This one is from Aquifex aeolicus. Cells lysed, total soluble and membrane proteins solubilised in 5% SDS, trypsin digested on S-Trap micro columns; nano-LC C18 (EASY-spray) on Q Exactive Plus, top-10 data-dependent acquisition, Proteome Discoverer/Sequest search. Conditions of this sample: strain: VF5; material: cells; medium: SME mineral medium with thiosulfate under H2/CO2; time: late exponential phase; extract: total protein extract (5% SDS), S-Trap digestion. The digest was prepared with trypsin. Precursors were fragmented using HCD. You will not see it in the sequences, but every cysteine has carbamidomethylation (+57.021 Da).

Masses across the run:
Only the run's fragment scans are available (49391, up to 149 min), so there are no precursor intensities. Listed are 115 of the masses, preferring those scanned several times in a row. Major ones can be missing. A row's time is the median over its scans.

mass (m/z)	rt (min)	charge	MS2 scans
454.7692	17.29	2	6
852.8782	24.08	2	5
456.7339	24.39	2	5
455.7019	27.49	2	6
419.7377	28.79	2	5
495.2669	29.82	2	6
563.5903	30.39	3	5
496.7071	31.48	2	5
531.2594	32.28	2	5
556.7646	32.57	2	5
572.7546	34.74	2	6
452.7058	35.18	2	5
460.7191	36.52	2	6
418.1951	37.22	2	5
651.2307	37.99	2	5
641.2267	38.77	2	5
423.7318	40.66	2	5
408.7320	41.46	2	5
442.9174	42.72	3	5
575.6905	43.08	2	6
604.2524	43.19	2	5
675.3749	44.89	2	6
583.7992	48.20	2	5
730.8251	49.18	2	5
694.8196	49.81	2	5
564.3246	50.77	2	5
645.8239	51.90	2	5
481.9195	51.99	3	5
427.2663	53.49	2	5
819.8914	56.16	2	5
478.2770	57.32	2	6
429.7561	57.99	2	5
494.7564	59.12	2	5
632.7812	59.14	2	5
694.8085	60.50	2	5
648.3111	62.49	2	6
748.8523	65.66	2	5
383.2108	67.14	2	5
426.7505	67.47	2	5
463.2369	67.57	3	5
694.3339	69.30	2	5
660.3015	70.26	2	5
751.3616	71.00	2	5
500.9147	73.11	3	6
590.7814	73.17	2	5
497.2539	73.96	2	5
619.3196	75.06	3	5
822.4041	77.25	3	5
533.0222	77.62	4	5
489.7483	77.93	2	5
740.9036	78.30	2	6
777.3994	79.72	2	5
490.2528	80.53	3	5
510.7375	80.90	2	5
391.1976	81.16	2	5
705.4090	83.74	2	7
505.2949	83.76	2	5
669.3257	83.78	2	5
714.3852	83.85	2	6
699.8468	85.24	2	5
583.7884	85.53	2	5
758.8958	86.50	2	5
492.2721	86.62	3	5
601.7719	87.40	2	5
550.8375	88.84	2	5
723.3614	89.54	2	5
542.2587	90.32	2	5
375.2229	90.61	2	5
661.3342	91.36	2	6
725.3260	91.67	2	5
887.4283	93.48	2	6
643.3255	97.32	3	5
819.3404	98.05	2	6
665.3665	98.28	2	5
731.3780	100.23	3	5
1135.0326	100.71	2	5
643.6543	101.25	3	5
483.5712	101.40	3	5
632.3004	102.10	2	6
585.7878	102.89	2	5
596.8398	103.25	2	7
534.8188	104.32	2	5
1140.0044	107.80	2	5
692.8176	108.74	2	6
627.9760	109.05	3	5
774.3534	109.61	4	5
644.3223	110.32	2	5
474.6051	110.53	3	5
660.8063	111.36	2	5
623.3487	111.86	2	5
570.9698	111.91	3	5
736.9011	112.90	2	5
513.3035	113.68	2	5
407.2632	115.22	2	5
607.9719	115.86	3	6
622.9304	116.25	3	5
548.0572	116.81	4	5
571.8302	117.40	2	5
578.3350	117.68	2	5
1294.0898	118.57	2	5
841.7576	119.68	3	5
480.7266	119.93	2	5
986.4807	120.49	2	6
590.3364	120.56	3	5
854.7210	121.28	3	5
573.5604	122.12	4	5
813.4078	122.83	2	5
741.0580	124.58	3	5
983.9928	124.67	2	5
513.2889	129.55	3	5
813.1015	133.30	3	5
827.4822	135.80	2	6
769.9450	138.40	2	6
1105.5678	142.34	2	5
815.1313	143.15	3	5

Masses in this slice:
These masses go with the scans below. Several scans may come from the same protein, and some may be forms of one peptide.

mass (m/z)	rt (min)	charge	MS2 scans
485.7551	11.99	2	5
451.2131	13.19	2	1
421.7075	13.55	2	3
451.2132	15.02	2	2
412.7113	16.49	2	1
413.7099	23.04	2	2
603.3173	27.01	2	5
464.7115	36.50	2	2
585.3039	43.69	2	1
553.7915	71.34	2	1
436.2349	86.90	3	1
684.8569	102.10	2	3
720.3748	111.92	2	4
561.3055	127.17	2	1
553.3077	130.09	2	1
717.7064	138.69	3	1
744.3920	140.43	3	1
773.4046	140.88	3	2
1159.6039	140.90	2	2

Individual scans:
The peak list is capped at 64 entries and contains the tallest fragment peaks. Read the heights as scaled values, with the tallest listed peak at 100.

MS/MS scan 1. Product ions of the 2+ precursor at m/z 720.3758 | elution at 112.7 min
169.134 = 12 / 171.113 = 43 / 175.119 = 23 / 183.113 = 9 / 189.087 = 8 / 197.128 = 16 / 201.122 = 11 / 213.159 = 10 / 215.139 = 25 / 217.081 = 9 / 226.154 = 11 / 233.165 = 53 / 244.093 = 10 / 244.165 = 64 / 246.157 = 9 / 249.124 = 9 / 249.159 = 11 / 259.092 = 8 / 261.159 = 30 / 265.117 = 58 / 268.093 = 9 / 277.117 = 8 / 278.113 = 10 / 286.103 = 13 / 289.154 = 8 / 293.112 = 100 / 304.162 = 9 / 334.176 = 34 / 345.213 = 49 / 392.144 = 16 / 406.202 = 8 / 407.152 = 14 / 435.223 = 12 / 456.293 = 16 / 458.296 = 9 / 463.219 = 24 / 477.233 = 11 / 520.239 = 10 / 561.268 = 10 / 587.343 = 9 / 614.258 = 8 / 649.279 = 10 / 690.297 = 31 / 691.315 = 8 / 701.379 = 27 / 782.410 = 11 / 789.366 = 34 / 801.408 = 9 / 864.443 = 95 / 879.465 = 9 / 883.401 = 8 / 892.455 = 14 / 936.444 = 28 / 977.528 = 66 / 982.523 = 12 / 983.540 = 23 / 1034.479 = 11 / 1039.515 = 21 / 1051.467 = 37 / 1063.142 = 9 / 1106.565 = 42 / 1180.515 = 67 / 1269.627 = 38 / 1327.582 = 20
Sequence: AVYEIYNEITPK
Reliability: almost certain, 99%
Fragment annotation: 171.113 b2; 226.154 y2-H2O; 244.165 y2; 334.176 b3; 345.213 y3; 407.152 int(YNE); 435.223 a4; 458.296 y4; 463.219 b4; 520.239 int(EIYN); 587.343 y5; 701.379 y6; 864.443 y7; 977.528 y8; 1106.565 y9; 1269.627 y10

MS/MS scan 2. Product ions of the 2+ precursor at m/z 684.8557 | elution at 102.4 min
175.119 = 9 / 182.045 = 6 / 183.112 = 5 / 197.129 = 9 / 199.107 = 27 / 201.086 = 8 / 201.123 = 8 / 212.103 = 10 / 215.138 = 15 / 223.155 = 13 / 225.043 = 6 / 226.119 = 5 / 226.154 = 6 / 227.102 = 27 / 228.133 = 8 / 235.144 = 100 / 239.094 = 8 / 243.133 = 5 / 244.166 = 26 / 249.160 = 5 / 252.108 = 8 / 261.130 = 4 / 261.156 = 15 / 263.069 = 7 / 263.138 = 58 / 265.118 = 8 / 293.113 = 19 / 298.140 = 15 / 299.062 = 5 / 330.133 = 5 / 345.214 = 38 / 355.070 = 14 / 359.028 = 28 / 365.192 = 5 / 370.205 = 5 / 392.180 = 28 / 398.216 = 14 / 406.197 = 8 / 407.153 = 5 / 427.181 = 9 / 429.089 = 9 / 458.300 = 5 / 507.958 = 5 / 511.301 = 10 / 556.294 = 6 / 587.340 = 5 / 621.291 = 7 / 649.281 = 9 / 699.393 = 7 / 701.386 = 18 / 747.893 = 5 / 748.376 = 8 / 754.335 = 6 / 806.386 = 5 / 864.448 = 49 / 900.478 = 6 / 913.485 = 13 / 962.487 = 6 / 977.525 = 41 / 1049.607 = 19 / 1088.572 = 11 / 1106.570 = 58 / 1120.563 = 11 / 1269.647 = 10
Against scan 1, the neutral mass is about 71.04 Da lighter. The peaks in common include that scan's y3, y4, y5, y6, y7, y8, y9 and y10. Moved by the same mass: scan 1's b3 to 263.138 (b2 here), b4 to 392.180 (b3 here).
Sequence: VYEIYNEITPK
Reliability: almost certain, 99%
Fragment annotation: 197.129 int(IT-H2O); 199.107 int(TP); 215.138 int(IT); 226.154 y2-H2O; 235.144 a2; 243.133 int(EI); 244.166 y2; 263.138 b2; 265.118 int(YE-CO); 293.113 int(YE); 345.214 y3; 392.180 b3; 406.197 int(YEI); 407.153 int(YNE); 458.300 y4; 587.340 y5; 701.386 y6; 864.448 y7; 977.525 y8; 1088.572 y9-H2O; 1106.570 y9; 1269.647 y10

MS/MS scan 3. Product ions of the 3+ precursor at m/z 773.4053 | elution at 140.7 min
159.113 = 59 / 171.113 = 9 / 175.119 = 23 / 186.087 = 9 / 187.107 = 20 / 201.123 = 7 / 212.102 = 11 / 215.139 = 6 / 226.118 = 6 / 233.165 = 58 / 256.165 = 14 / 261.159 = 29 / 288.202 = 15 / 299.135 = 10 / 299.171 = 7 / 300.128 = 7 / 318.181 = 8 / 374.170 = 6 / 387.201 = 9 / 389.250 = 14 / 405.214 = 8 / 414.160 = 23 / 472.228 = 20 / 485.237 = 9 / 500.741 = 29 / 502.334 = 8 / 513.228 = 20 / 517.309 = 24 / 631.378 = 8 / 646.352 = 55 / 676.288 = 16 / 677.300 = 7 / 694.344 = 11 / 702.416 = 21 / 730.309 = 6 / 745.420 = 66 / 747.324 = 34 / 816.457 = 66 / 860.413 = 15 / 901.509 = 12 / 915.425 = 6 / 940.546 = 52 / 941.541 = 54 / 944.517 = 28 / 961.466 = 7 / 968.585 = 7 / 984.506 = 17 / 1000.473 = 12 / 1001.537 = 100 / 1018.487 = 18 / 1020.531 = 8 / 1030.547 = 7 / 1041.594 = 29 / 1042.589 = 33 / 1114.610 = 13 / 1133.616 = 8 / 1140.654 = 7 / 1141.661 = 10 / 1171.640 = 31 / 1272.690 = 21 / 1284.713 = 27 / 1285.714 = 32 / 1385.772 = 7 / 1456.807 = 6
Sequence: SVPNSDVYALTGLGQAVEQTLR
Reliability: almost certain, 99%
Fragment annotation: 159.113 a2; 171.113 int(GL); 175.119 y1; 186.087 int(GQ); 187.107 b2; 212.102 int(PN); 215.139 int(LT); 256.165 a3; 288.202 y2; 299.135 int(PNS); 299.171 int(LGQ); 389.250 y3; 414.160 int(PNSD); 485.237 b5; 513.228 int(PNSDV); 517.309 y4; 646.352 y5; 745.420 y6; 816.457 y7; 915.425 b9-H2O; 944.517 y8; 984.506 y9-NH3; 1001.537 y9; 1114.610 y10; 1171.640 y11; 1272.690 y12; 1385.772 y13; 1456.807 y14

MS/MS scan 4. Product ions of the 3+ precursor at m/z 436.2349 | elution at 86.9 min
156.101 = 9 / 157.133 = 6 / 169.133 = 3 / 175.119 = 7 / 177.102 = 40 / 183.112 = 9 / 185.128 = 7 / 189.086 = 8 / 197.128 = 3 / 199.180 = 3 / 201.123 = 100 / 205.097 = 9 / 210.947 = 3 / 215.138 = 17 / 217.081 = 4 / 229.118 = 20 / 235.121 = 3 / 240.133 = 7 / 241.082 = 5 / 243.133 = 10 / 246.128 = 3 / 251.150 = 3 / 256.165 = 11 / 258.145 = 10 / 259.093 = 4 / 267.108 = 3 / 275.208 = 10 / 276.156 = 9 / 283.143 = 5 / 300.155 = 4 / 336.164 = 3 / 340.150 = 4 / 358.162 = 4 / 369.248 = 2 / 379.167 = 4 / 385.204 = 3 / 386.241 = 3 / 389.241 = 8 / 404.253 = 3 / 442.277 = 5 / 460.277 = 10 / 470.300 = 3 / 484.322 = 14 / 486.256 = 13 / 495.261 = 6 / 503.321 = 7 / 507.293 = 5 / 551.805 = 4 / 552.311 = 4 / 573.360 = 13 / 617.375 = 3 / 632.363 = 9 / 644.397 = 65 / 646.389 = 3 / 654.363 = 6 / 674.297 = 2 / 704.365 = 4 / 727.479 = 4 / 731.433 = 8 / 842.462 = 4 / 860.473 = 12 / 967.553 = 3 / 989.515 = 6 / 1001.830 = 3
Sequence: GFLEEVEVEKK
Reliability: almost certain, 99%
Fragment annotation: 177.102 a2; 205.097 b2; 275.208 y2; 340.150 int(EEV-H2O); 358.162 int(EEV); 386.241 y3-H2O; 404.253 y3; 486.256 y8-H2O++; 495.261 y8++; 503.321 y4; 551.805 y9++; 552.311 y9++ isotope; 632.363 y5; 731.433 y6; 842.462 y7-H2O; 860.473 y7; 989.515 y8
Likely interfering peptide: DIALALEK/2 at m/z 436.76, with 229.118 b2; 276.156 y2; 300.155 b3; 389.241 y3; 460.277 y4; 573.360 y5; 644.397 y6

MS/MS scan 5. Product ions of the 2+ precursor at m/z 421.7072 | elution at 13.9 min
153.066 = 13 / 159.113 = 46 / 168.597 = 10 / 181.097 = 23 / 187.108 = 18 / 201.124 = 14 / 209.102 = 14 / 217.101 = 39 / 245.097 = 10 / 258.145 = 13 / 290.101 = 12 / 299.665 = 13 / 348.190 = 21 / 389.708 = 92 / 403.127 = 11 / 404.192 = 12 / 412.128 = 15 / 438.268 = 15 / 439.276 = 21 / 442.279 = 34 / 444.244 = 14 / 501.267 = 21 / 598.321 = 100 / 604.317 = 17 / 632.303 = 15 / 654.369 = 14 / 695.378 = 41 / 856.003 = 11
Sequence: M[+15.9949]PPGPAEK
Reliability: almost certain, 99%
Fragment annotation: 181.097 b2-CH4SO; 217.101 a2; 245.097 b2; 258.145 y2-H2O; 299.665 y6++; 348.190 y7++; 389.708 prec-CH4SO++; 444.244 y4; 501.267 y5; 598.321 y6; 632.303 b7-CH4SO; 695.378 y7

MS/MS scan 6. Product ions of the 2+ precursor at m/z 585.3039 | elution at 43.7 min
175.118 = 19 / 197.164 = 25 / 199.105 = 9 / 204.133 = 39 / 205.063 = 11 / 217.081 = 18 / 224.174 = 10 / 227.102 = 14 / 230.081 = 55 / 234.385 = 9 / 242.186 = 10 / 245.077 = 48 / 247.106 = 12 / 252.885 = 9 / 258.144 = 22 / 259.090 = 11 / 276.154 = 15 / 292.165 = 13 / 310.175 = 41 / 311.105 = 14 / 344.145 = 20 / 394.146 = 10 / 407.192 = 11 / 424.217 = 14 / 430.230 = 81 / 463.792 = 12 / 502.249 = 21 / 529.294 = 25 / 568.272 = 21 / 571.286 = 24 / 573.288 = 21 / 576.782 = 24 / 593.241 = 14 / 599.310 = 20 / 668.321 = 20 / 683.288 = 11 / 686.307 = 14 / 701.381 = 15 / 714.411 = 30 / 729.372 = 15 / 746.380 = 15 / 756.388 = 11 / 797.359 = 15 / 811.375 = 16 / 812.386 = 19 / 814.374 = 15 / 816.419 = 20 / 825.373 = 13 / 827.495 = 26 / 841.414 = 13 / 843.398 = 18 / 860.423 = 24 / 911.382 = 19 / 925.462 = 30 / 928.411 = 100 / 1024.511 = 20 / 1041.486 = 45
Sequence: KINQDFNYK
Reliability: almost certain, 99%
Fragment annotation: 224.174 b2-H2O; 242.186 b2; 292.165 y2-H2O; 310.175 y2; 407.192 y3-NH3; 424.217 y3; 571.286 y4; 576.782 prec-NH3++; 599.310 b5; 686.307 y5; 746.380 b6; 814.374 y6; 843.398 b7-NH3; 860.423 b7; 911.382 y7-NH3; 928.411 y7; 1041.486 y8

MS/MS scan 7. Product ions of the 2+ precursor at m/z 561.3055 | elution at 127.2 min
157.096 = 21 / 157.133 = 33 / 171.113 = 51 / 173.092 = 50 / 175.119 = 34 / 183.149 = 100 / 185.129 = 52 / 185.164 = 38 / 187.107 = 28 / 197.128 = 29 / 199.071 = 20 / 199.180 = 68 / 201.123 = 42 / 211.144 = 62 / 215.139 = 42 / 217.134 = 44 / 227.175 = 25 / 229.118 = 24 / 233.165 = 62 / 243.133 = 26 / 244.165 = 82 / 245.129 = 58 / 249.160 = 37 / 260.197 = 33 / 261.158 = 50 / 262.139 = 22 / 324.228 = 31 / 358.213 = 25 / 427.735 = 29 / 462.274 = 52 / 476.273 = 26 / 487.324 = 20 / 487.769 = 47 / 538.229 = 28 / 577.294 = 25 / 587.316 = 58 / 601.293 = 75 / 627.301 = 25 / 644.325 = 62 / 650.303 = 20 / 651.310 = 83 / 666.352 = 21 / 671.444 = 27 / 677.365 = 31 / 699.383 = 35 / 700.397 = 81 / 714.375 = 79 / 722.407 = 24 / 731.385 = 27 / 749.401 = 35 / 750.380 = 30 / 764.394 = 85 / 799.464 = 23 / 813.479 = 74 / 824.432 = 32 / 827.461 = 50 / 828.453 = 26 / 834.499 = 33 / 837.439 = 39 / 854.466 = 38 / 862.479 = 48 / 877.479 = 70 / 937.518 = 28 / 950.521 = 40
Sequence: FPLLLESM[+15.9949]R
Reliability: almost certain, 99%
Fragment annotation: 175.119 y1; 217.134 a2; 245.129 b2; 358.213 b3; 487.769 y8++; 538.229 y4; 587.316 y5-CH4SO; 651.310 y5; 700.397 y6-CH4SO; 764.394 y6; 813.479 y7-CH4SO; 877.479 y7

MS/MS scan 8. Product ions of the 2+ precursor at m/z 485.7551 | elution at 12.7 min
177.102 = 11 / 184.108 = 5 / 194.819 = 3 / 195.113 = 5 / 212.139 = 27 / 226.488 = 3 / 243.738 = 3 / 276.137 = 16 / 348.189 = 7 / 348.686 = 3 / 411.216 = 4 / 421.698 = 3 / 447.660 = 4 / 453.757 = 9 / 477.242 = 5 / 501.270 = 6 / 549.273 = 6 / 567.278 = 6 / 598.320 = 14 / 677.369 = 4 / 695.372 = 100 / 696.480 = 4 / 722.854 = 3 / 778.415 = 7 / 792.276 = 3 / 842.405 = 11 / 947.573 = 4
Against scan 5, the neutral mass is about 128.10 Da heavier. Shared peaks include scan 5's y5, y6, y7 and y7++.
Sequence: KM[+15.9949]PPGPAEK
Reliability: almost certain, 99%
Fragment annotation: 195.113 int(PP); 212.139 b2-CH4SO; 276.137 b2; 348.189 y7++; 453.757 prec-CH4SO++; 477.242 prec-NH3++; 501.270 y5; 598.320 y6; 695.372 y7; 842.405 y8

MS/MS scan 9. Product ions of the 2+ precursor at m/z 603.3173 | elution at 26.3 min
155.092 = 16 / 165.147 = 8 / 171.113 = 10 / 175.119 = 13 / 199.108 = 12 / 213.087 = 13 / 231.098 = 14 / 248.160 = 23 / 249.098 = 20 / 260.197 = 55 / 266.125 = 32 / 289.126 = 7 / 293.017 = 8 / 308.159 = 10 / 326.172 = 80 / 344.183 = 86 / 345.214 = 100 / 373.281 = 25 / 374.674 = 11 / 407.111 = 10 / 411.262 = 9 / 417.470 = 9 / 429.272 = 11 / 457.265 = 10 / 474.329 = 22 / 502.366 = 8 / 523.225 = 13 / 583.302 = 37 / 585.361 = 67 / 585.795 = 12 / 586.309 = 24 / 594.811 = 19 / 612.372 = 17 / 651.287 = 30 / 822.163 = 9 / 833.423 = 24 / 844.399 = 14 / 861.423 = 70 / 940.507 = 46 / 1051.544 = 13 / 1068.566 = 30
Sequence: HQEQAGPLPTK
Reliability: almost certain, 99%
Fragment annotation: 171.113 int(PT-CO); 199.108 int(PT); 248.160 y2; 249.098 b2-NH3; 266.125 b2; 289.126 b5-NH3++; 345.214 y3; 374.674 b7++; 523.225 b4; 594.811 prec-NH3++; 612.372 y6; 651.287 b6; 833.423 a8; 844.399 b8-NH3; 861.423 b8; 940.507 y9; 1051.544 y10-NH3; 1068.566 y10

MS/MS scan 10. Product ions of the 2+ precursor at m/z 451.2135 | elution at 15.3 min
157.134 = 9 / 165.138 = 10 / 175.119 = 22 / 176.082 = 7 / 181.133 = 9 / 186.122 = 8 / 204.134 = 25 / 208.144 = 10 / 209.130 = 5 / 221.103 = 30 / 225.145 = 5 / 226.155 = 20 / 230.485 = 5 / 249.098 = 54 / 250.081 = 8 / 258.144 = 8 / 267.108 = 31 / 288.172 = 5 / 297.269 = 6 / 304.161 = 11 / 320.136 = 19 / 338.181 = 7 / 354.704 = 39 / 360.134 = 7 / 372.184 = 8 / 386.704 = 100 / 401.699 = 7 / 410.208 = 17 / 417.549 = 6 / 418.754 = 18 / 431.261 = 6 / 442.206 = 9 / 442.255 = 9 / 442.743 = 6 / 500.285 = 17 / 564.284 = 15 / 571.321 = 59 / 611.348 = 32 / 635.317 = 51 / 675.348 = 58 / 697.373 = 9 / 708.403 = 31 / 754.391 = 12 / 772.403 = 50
Sequence: EHALM[+15.9949]ER
Reliability: almost certain, 98%
Fragment annotation: 175.119 y1; 249.098 b2-H2O; 267.108 b2; 304.161 y2; 320.136 b3-H2O; 442.206 prec-H2O++; 500.285 y4-CH4SO; 564.284 y4; 571.321 y5-CH4SO; 635.317 y5

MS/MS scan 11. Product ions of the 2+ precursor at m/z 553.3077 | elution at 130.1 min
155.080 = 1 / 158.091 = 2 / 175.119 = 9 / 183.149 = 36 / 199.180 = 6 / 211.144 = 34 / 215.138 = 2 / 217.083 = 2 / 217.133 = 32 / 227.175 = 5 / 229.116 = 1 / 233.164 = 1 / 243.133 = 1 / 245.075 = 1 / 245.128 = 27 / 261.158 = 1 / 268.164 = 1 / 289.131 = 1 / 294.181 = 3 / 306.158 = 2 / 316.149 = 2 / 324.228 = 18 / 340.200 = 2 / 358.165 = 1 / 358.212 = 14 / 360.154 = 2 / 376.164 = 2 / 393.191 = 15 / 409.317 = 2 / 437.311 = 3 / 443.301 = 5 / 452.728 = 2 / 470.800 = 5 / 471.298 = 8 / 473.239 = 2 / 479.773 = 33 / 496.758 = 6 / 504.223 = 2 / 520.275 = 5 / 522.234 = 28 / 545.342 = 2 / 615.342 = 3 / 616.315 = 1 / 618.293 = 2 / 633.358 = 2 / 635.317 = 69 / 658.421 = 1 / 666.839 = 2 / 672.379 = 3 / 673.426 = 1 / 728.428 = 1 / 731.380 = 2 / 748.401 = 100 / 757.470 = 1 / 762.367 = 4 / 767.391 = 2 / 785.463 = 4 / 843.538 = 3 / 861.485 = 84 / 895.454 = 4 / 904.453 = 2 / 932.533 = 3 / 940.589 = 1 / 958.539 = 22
Compared with scan 7, the neutral mass is about 16.00 Da lighter. The peaks in common include scan 7's b2, b3 and y1. Moved by the same mass, divided by the ion's charge: that scan's y4 to 522.234, y5 to 635.317, y6 to 748.401, y7 to 861.485, y8++ to 479.773.
Sequence: FPLLLESMR
Reliability: almost certain, 99%
Fragment annotation: 158.091 y1-NH3; 175.119 y1; 183.149 int(PL-CO); 199.180 int(LL-CO); 211.144 int(PL); 215.138 int(LE-CO); 217.083 int(ES); 217.133 a2; 227.175 int(LL); 243.133 int(LE); 245.128 b2; 289.131 y2-NH3; 306.158 y2; 324.228 int(PLL); 340.200 b3-H2O; 358.212 b3; 376.164 y3-NH3; 393.191 y3; 437.311 int(PLLL); 443.301 a4; 471.298 b4; 479.773 y8++; 504.223 y4-H2O; 522.234 y4; 618.293 y5-NH3; 635.317 y5; 731.380 y6-NH3; 748.401 y6; 861.485 y7; 958.539 y8

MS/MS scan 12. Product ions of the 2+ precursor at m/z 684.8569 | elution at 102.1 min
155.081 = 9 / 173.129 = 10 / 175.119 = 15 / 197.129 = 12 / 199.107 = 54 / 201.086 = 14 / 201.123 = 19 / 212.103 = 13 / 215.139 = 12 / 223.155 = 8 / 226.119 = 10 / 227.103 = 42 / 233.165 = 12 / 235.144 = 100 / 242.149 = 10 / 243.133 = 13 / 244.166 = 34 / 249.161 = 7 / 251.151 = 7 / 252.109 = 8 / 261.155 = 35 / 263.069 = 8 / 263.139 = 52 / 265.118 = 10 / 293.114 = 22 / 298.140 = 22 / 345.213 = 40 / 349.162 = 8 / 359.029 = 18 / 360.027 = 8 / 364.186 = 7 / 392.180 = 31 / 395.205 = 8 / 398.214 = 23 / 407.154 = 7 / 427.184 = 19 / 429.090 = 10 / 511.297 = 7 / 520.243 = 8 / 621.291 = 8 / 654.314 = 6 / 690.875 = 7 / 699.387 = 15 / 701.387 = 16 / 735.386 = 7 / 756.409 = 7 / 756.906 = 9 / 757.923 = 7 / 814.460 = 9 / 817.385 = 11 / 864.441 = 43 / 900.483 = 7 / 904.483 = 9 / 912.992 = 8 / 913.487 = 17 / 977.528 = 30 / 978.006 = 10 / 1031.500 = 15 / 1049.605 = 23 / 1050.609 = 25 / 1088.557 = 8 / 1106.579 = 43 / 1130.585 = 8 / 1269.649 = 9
The same precursor as scan 2 and at about the same time. Recurring here: scan 2's b3, y2, y3, y6, y7, y8, y9 and y10.
Sequence: VYEIYNEITPK
Reliability: almost certain, 99%
Fragment annotation: 235.144 a2; 244.166 y2; 263.139 b2; 345.213 y3; 364.186 a3; 392.180 b3; 407.154 int(YNE); 520.243 int(EIYN); 701.387 y6; 864.441 y7; 977.528 y8; 1088.557 y9-H2O; 1106.579 y9; 1269.649 y10

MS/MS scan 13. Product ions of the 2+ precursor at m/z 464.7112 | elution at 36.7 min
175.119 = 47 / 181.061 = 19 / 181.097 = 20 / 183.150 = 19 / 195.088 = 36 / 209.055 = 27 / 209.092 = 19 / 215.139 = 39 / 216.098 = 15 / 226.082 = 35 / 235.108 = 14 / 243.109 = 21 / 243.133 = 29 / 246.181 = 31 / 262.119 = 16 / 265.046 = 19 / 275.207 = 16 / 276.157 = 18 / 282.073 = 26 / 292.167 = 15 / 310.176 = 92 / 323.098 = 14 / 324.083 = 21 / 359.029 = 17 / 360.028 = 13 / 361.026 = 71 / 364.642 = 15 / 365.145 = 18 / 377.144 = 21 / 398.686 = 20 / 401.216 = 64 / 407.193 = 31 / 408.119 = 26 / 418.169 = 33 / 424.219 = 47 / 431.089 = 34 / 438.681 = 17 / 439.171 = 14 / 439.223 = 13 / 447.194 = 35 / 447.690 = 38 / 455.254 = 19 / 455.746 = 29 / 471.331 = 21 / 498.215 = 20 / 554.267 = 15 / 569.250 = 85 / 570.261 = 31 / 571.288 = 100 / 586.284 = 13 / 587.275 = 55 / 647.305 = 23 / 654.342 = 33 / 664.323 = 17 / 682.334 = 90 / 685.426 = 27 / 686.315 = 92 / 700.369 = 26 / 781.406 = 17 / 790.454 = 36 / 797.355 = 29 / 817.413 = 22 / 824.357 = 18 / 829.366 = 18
Compared with scan 6, the neutral mass is about 241.19 Da lighter. Recurring here: that scan's y2, y3, y4 and y5.
Sequence: NQDFNYK
Reliability: highly likely, 95%
Fragment annotation: 226.082 b2-NH3; 243.109 b2; 292.167 y2-H2O; 310.176 y2; 377.144 int(DFN); 398.686 y6-H2O++; 407.193 y3-NH3; 424.219 y3; 554.267 y4-NH3; 571.288 y4; 686.315 y5

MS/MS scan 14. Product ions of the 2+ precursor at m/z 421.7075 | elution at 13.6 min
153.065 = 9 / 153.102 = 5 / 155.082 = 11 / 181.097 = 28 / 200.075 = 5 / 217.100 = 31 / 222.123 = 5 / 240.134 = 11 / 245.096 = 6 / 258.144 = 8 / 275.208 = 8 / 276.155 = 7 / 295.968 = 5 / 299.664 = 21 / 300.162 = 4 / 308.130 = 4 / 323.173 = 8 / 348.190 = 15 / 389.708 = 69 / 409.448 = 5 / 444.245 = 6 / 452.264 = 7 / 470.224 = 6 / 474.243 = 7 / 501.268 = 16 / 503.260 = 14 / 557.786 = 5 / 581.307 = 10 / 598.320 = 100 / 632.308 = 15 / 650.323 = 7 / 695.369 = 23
The same precursor as scan 5 and at about the same time. Recurring here: scan 5's b2, y4, y5, y6, y6++, y7 and y7++.
Sequence: M[+15.9949]PPGPAEK
Reliability: almost certain, 99%
Fragment annotation: 155.082 int(PG); 181.097 b2-CH4SO; 217.100 a2; 245.096 b2; 258.144 y2-H2O; 276.155 y2; 299.664 y6++; 323.173 int(PGPA); 348.190 y7++; 389.708 prec-CH4SO++; 444.245 y4; 501.268 y5; 503.260 b6-CH4SO; 598.320 y6; 632.308 b7-CH4SO; 695.369 y7

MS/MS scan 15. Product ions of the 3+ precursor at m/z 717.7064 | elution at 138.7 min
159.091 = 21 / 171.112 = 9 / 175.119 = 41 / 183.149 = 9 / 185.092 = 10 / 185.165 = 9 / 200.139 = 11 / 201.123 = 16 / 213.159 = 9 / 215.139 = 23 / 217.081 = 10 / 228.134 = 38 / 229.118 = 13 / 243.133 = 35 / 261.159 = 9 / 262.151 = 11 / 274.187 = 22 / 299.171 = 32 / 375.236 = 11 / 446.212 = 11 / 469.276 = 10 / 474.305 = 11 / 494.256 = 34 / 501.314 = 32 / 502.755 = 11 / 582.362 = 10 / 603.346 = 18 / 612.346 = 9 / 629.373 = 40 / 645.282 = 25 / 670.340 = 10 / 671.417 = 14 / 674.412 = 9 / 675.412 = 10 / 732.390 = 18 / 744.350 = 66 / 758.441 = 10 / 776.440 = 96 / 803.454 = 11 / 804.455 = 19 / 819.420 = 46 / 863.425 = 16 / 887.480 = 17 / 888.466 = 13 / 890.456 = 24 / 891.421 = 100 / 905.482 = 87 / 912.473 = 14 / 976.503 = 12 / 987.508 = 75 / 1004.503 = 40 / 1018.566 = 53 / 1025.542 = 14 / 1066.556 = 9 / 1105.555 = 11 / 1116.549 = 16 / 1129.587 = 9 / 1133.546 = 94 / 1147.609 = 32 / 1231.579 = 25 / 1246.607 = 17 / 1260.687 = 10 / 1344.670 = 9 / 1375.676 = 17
Sequence: TREEEVFLELEFQNLVR
Reliability: almost certain, 99%
Fragment annotation: 175.119 y1; 185.165 int(LV-CO); 201.123 int(EV-CO); 213.159 int(LV); 215.139 int(LE-CO); 229.118 int(EV); 243.133 int(LE); 261.159 int(FL); 274.187 y2; 446.212 b7++; 501.314 y4; 502.755 b8++; 612.346 y5-NH3; 629.373 y5; 645.282 b5; 744.350 b6; 776.440 y6; 863.425 a7; 887.480 y7-H2O; 891.421 b7; 905.482 y7; 976.503 a8; 1004.503 b8; 1018.566 y8; 1025.542 y16++; 1105.555 a9; 1133.546 b9; 1147.609 y9; 1260.687 y10; 1375.676 b11
Likely interfering peptide: GGIAIGILNLDEPASEEVLSR/3 at m/z 718.39, with 228.134 b3; 262.151 y2; 299.171 b4; 375.236 y3; 469.276 b6; 474.305 y4; 582.362 b7; 603.346 y5; 732.390 y6; 819.420 y7; 890.456 y8; 987.508 y9; 1116.549 y10; 1231.579 y11; 1344.670 y12

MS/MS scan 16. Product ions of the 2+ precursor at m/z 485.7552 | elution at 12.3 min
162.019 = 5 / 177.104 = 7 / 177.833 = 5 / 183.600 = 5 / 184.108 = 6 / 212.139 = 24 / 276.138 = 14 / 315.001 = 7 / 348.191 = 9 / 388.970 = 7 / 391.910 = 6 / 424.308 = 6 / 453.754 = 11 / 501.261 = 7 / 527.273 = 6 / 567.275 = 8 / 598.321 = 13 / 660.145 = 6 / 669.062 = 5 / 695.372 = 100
Same precursor as scan 8 and at about the same time. Recurring here: that scan's b2, y5, y6, y7 and y7++.
Sequence: KM[+15.9949]PPGPAEK
Reliability: almost certain, 99%
Fragment annotation: 212.139 b2-CH4SO; 276.138 b2; 348.191 y7++; 453.754 prec-CH4SO++; 501.261 y5; 527.273 b5; 598.321 y6; 695.372 y7

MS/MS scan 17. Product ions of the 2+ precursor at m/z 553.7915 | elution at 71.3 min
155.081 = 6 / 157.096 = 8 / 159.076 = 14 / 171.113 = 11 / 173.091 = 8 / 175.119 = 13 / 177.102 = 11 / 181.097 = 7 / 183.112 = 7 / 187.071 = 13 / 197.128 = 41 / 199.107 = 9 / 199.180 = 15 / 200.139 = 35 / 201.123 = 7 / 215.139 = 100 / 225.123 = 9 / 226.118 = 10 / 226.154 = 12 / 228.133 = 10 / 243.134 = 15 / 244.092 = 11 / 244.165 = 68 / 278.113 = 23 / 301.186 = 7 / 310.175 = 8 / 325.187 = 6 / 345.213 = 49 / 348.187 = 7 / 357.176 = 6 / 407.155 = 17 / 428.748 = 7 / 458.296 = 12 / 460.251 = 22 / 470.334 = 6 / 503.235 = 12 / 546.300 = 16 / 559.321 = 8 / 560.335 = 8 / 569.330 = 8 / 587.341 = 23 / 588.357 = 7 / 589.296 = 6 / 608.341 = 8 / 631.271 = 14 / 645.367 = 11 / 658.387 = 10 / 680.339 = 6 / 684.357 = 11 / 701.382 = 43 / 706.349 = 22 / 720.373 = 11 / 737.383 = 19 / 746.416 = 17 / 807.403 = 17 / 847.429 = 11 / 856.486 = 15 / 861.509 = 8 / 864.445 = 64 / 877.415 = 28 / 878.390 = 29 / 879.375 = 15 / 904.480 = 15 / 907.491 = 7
Against scan 2, the neutral mass is about 262.13 Da lighter. Shared peaks include that scan's y2, y3, y4, y5, y6 and y7.
Sequence: EIYNEITPK
Reliability: almost certain, 99%
Fragment annotation: 215.139 a2; 225.123 b2-H2O; 226.154 y2-H2O; 243.134 b2; 244.165 y2; 345.213 y3; 357.176 int(NEI); 407.155 int(YNE); 458.296 y4; 569.330 y5-H2O; 587.341 y5; 631.271 b5-H2O; 684.357 y6-NH3; 701.382 y6; 864.445 y7

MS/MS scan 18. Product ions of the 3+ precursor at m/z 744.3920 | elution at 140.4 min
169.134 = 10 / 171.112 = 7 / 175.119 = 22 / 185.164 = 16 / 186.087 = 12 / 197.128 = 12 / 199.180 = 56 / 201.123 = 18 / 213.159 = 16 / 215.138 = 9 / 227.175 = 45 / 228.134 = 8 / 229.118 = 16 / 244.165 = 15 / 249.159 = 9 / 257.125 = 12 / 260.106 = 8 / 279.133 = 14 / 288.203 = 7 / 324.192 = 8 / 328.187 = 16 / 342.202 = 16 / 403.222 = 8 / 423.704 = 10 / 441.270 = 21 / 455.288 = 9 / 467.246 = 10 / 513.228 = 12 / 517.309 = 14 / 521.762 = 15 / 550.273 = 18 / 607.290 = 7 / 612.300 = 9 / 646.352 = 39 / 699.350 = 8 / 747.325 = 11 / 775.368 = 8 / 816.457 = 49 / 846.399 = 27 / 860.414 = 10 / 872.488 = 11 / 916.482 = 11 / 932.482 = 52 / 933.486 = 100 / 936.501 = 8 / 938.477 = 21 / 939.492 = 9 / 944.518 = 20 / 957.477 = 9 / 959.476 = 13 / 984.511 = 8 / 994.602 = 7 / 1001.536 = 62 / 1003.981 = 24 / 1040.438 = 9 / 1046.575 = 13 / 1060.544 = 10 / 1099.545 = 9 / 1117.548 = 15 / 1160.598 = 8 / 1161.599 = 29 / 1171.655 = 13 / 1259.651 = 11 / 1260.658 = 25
Compared with scan 3, the neutral mass is about 87.04 Da lighter. The peaks in common include scan 3's y1, y2, y4, y5, y7, y8, y9 and y11.
Sequence: VPNSDVYALTGLGQAVEQTLR
Reliability: almost certain, 99%
Fragment annotation: 169.134 a2; 175.119 y1; 197.128 b2; 228.134 int(GLG); 257.125 int(GQA); 288.203 y2; 513.228 b5; 517.309 y4; 612.300 b6; 646.352 y5; 775.368 b7; 816.457 y7; 846.399 b8; 944.518 y8; 959.476 b9; 984.511 y9-NH3; 1001.536 y9; 1099.545 b11-H2O; 1117.548 b11; 1171.655 y11

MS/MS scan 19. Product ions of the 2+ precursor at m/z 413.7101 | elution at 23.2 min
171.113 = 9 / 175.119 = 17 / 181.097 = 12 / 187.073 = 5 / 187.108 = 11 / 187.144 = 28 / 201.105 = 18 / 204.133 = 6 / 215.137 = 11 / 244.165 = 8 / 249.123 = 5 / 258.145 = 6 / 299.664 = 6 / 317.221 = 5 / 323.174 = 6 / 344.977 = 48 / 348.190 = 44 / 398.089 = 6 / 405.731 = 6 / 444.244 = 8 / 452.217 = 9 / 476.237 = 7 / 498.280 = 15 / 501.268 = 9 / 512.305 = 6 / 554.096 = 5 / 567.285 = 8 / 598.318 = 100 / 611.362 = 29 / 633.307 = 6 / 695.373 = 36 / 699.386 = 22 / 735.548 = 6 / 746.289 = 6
Compared with scan 5, the neutral mass is about 15.99 Da lighter. The peaks in common include that scan's y4, y5, y6, y6++, y7 and y7++.
Sequence: MPPGPAEK
Reliability: almost certain, 98%
Fragment annotation: 201.105 a2; 258.145 y2-H2O; 299.664 y6++; 323.174 int(PGPA); 348.190 y7++; 444.244 y4; 452.217 int(PGPAE); 501.268 y5; 598.318 y6; 695.373 y7

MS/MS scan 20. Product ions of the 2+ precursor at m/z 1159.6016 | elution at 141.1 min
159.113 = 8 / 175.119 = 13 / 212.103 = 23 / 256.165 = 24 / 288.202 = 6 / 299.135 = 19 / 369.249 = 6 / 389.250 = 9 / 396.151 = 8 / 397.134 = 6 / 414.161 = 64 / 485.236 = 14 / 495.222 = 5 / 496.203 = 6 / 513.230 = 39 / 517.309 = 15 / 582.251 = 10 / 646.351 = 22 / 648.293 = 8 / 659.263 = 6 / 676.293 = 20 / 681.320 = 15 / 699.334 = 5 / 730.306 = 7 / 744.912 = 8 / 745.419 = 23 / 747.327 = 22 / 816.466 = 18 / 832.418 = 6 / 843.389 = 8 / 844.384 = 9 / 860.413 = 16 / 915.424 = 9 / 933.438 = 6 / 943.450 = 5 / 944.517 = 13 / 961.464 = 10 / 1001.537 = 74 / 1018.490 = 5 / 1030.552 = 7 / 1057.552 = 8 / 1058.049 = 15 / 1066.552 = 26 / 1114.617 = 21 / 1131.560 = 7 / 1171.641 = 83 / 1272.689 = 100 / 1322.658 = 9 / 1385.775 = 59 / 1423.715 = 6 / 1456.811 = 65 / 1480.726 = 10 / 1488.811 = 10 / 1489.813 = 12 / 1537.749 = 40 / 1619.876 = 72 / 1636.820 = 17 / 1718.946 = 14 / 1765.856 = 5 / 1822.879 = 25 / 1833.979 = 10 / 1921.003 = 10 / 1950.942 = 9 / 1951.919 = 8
The same neutral mass as scan 3, in a different charge state and at about the same time. Recurring here: that scan's y6, y8, y9, y10, y11, y12, y13 and y14.
Sequence: SVPNSDVYALTGLGQAVEQTLR
Reliability: almost certain, 99%
Fragment annotation: 159.113 a2; 175.119 y1; 212.103 int(PN); 256.165 a3; 288.202 y2; 299.135 int(PNS); 389.250 y3; 414.161 int(PNSD); 485.236 b5; 513.230 int(PNSDV); 517.309 y4; 582.251 b6-H2O; 646.351 y5; 676.293 int(PNSDVY); 681.320 b7-H2O; 699.334 b7; 745.419 y6; 844.384 b8-H2O; 915.424 b9-H2O; 933.438 b9; 944.517 y8; 1001.537 y9; 1057.552 y20-H2O++; 1058.049 y20-NH3++; 1066.552 y20++; 1114.617 y10; 1171.641 y11; 1272.689 y12; 1385.775 y13; 1456.811 y14; 1619.876 y15; 1718.946 y16; 1833.979 y17; 1921.003 y18

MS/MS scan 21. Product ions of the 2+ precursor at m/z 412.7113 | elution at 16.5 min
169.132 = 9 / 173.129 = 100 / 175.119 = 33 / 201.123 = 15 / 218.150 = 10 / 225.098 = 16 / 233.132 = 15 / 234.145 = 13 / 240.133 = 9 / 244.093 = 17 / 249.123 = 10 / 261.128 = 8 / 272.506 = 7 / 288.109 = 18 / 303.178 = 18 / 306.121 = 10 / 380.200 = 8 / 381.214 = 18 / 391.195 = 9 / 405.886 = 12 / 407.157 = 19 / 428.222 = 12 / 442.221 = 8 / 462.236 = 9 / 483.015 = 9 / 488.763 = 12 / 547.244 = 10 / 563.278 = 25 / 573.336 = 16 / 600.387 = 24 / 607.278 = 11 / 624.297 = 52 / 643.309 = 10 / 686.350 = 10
Sequence: TVNEYAK
Reliability: more likely than not, 75%
Other candidates: something unlisted (less likely, 25%)
Fragment annotation: 173.129 a2; 201.123 b2; 218.150 y2; 381.214 y3; 407.157 int(NEY); 624.297 y5

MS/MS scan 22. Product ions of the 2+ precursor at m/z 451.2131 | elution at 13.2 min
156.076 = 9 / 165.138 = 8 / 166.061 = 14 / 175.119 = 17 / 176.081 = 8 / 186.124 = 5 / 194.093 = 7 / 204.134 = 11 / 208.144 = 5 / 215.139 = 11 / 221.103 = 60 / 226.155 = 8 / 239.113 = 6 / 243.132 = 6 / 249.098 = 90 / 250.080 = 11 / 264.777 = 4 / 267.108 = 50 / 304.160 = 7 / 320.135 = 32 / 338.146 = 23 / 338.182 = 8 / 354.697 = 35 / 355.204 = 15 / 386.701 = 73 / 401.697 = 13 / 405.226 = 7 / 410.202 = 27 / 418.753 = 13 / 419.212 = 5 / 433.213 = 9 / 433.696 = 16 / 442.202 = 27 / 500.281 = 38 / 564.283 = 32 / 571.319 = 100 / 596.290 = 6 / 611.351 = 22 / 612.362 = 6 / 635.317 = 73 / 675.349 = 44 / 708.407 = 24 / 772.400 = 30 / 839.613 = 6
Same precursor as scan 10, but 2 min earlier. Shared peaks include scan 10's b2, y1, y2, y4 and y5.
Sequence: EHALM[+15.9949]ER
Reliability: highly likely, 95%
Fragment annotation: 175.119 y1; 239.113 a2; 249.098 b2-H2O; 267.108 b2; 304.160 y2; 320.135 b3-H2O; 338.146 b3; 419.212 prec-CH4SO++; 500.281 y4-CH4SO; 564.283 y4; 571.319 y5-CH4SO; 635.317 y5

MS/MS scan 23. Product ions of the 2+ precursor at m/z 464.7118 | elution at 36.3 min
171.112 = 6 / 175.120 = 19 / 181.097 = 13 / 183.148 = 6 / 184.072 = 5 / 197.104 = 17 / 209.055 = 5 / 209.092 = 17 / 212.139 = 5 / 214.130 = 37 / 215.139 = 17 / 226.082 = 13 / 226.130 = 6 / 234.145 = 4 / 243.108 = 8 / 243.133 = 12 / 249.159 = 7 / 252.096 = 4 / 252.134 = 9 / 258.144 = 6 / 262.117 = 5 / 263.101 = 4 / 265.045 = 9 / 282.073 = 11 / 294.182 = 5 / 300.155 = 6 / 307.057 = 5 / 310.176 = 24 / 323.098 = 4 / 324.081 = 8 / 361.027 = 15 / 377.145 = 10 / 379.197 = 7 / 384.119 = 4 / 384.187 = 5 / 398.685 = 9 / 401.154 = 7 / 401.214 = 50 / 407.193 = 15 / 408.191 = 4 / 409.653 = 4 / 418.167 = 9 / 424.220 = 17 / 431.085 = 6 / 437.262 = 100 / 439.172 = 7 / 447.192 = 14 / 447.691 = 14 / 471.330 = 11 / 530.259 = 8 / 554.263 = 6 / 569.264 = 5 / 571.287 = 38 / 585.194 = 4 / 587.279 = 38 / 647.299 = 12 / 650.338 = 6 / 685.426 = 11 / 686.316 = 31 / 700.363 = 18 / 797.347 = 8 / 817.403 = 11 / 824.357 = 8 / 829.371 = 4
Same precursor as scan 13 and at about the same time. Shared peaks include scan 13's b2, y2, y3, y4 and y5.
Sequence: NQDFNYK
Reliability: highly likely, 95%
Fragment annotation: 226.082 b2-NH3; 243.108 b2; 310.176 y2; 377.145 int(DFN); 398.685 y6-H2O++; 407.193 y3-NH3; 424.220 y3; 554.263 y4-NH3; 571.287 y4; 686.316 y5; 797.347 y6-NH3

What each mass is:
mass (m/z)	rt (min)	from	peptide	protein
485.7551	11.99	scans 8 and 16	KM[+15.9949]PPGPAEK	DUF505 domain-containing protein (O66955)
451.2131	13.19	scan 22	EHALM[+15.9949]ER	DUF505 domain-containing protein (O66955)
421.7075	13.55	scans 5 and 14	M[+15.9949]PPGPAEK	DUF505 domain-containing protein (O66955)
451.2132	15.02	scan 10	EHALM[+15.9949]ER	DUF505 domain-containing protein (O66955)
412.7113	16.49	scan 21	TVNEYAK (uncertain)	DUF505 domain-containing protein (O66955), if the peptide is right
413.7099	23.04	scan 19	MPPGPAEK	DUF505 domain-containing protein (O66955)
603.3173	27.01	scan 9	HQEQAGPLPTK	DUF505 domain-containing protein (O66955)
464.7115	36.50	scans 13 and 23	NQDFNYK	DUF505 domain-containing protein (O66955)
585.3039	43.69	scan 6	KINQDFNYK	DUF505 domain-containing protein (O66955)
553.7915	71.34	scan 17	EIYNEITPK	DUF505 domain-containing protein (O66955)
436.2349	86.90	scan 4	GFLEEVEVEKK	DUF505 domain-containing protein (O66955)
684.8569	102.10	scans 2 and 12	VYEIYNEITPK	DUF505 domain-containing protein (O66955)
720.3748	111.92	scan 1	AVYEIYNEITPK	DUF505 domain-containing protein (O66955)
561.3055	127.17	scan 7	FPLLLESM[+15.9949]R	DUF505 domain-containing protein (O66955)
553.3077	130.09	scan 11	FPLLLESMR	DUF505 domain-containing protein (O66955)
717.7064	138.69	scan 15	TREEEVFLELEFQNLVR	DUF505 domain-containing protein (O66955)
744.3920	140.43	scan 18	VPNSDVYALTGLGQAVEQTLR	DUF505 domain-containing protein (O66955)
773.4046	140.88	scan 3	SVPNSDVYALTGLGQAVEQTLR	DUF505 domain-containing protein (O66955)
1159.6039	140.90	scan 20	SVPNSDVYALTGLGQAVEQTLR	DUF505 domain-containing protein (O66955)

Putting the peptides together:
- Scans 1, 2, 3, 4, 5, 6, 7, 8, 9, 10, 11, 12, 13, 14, 15, 16, 17, 18, 19, 20, 22 and 23: 14 peptides of DUF505 domain-containing protein (aq_752, O66955). These scans cover residues 31-47, 112-129, 141-152, 165-173, 182-190, 195-216, 310-320 and 345-353 of its 656 residues. Scan 21 may belong here too.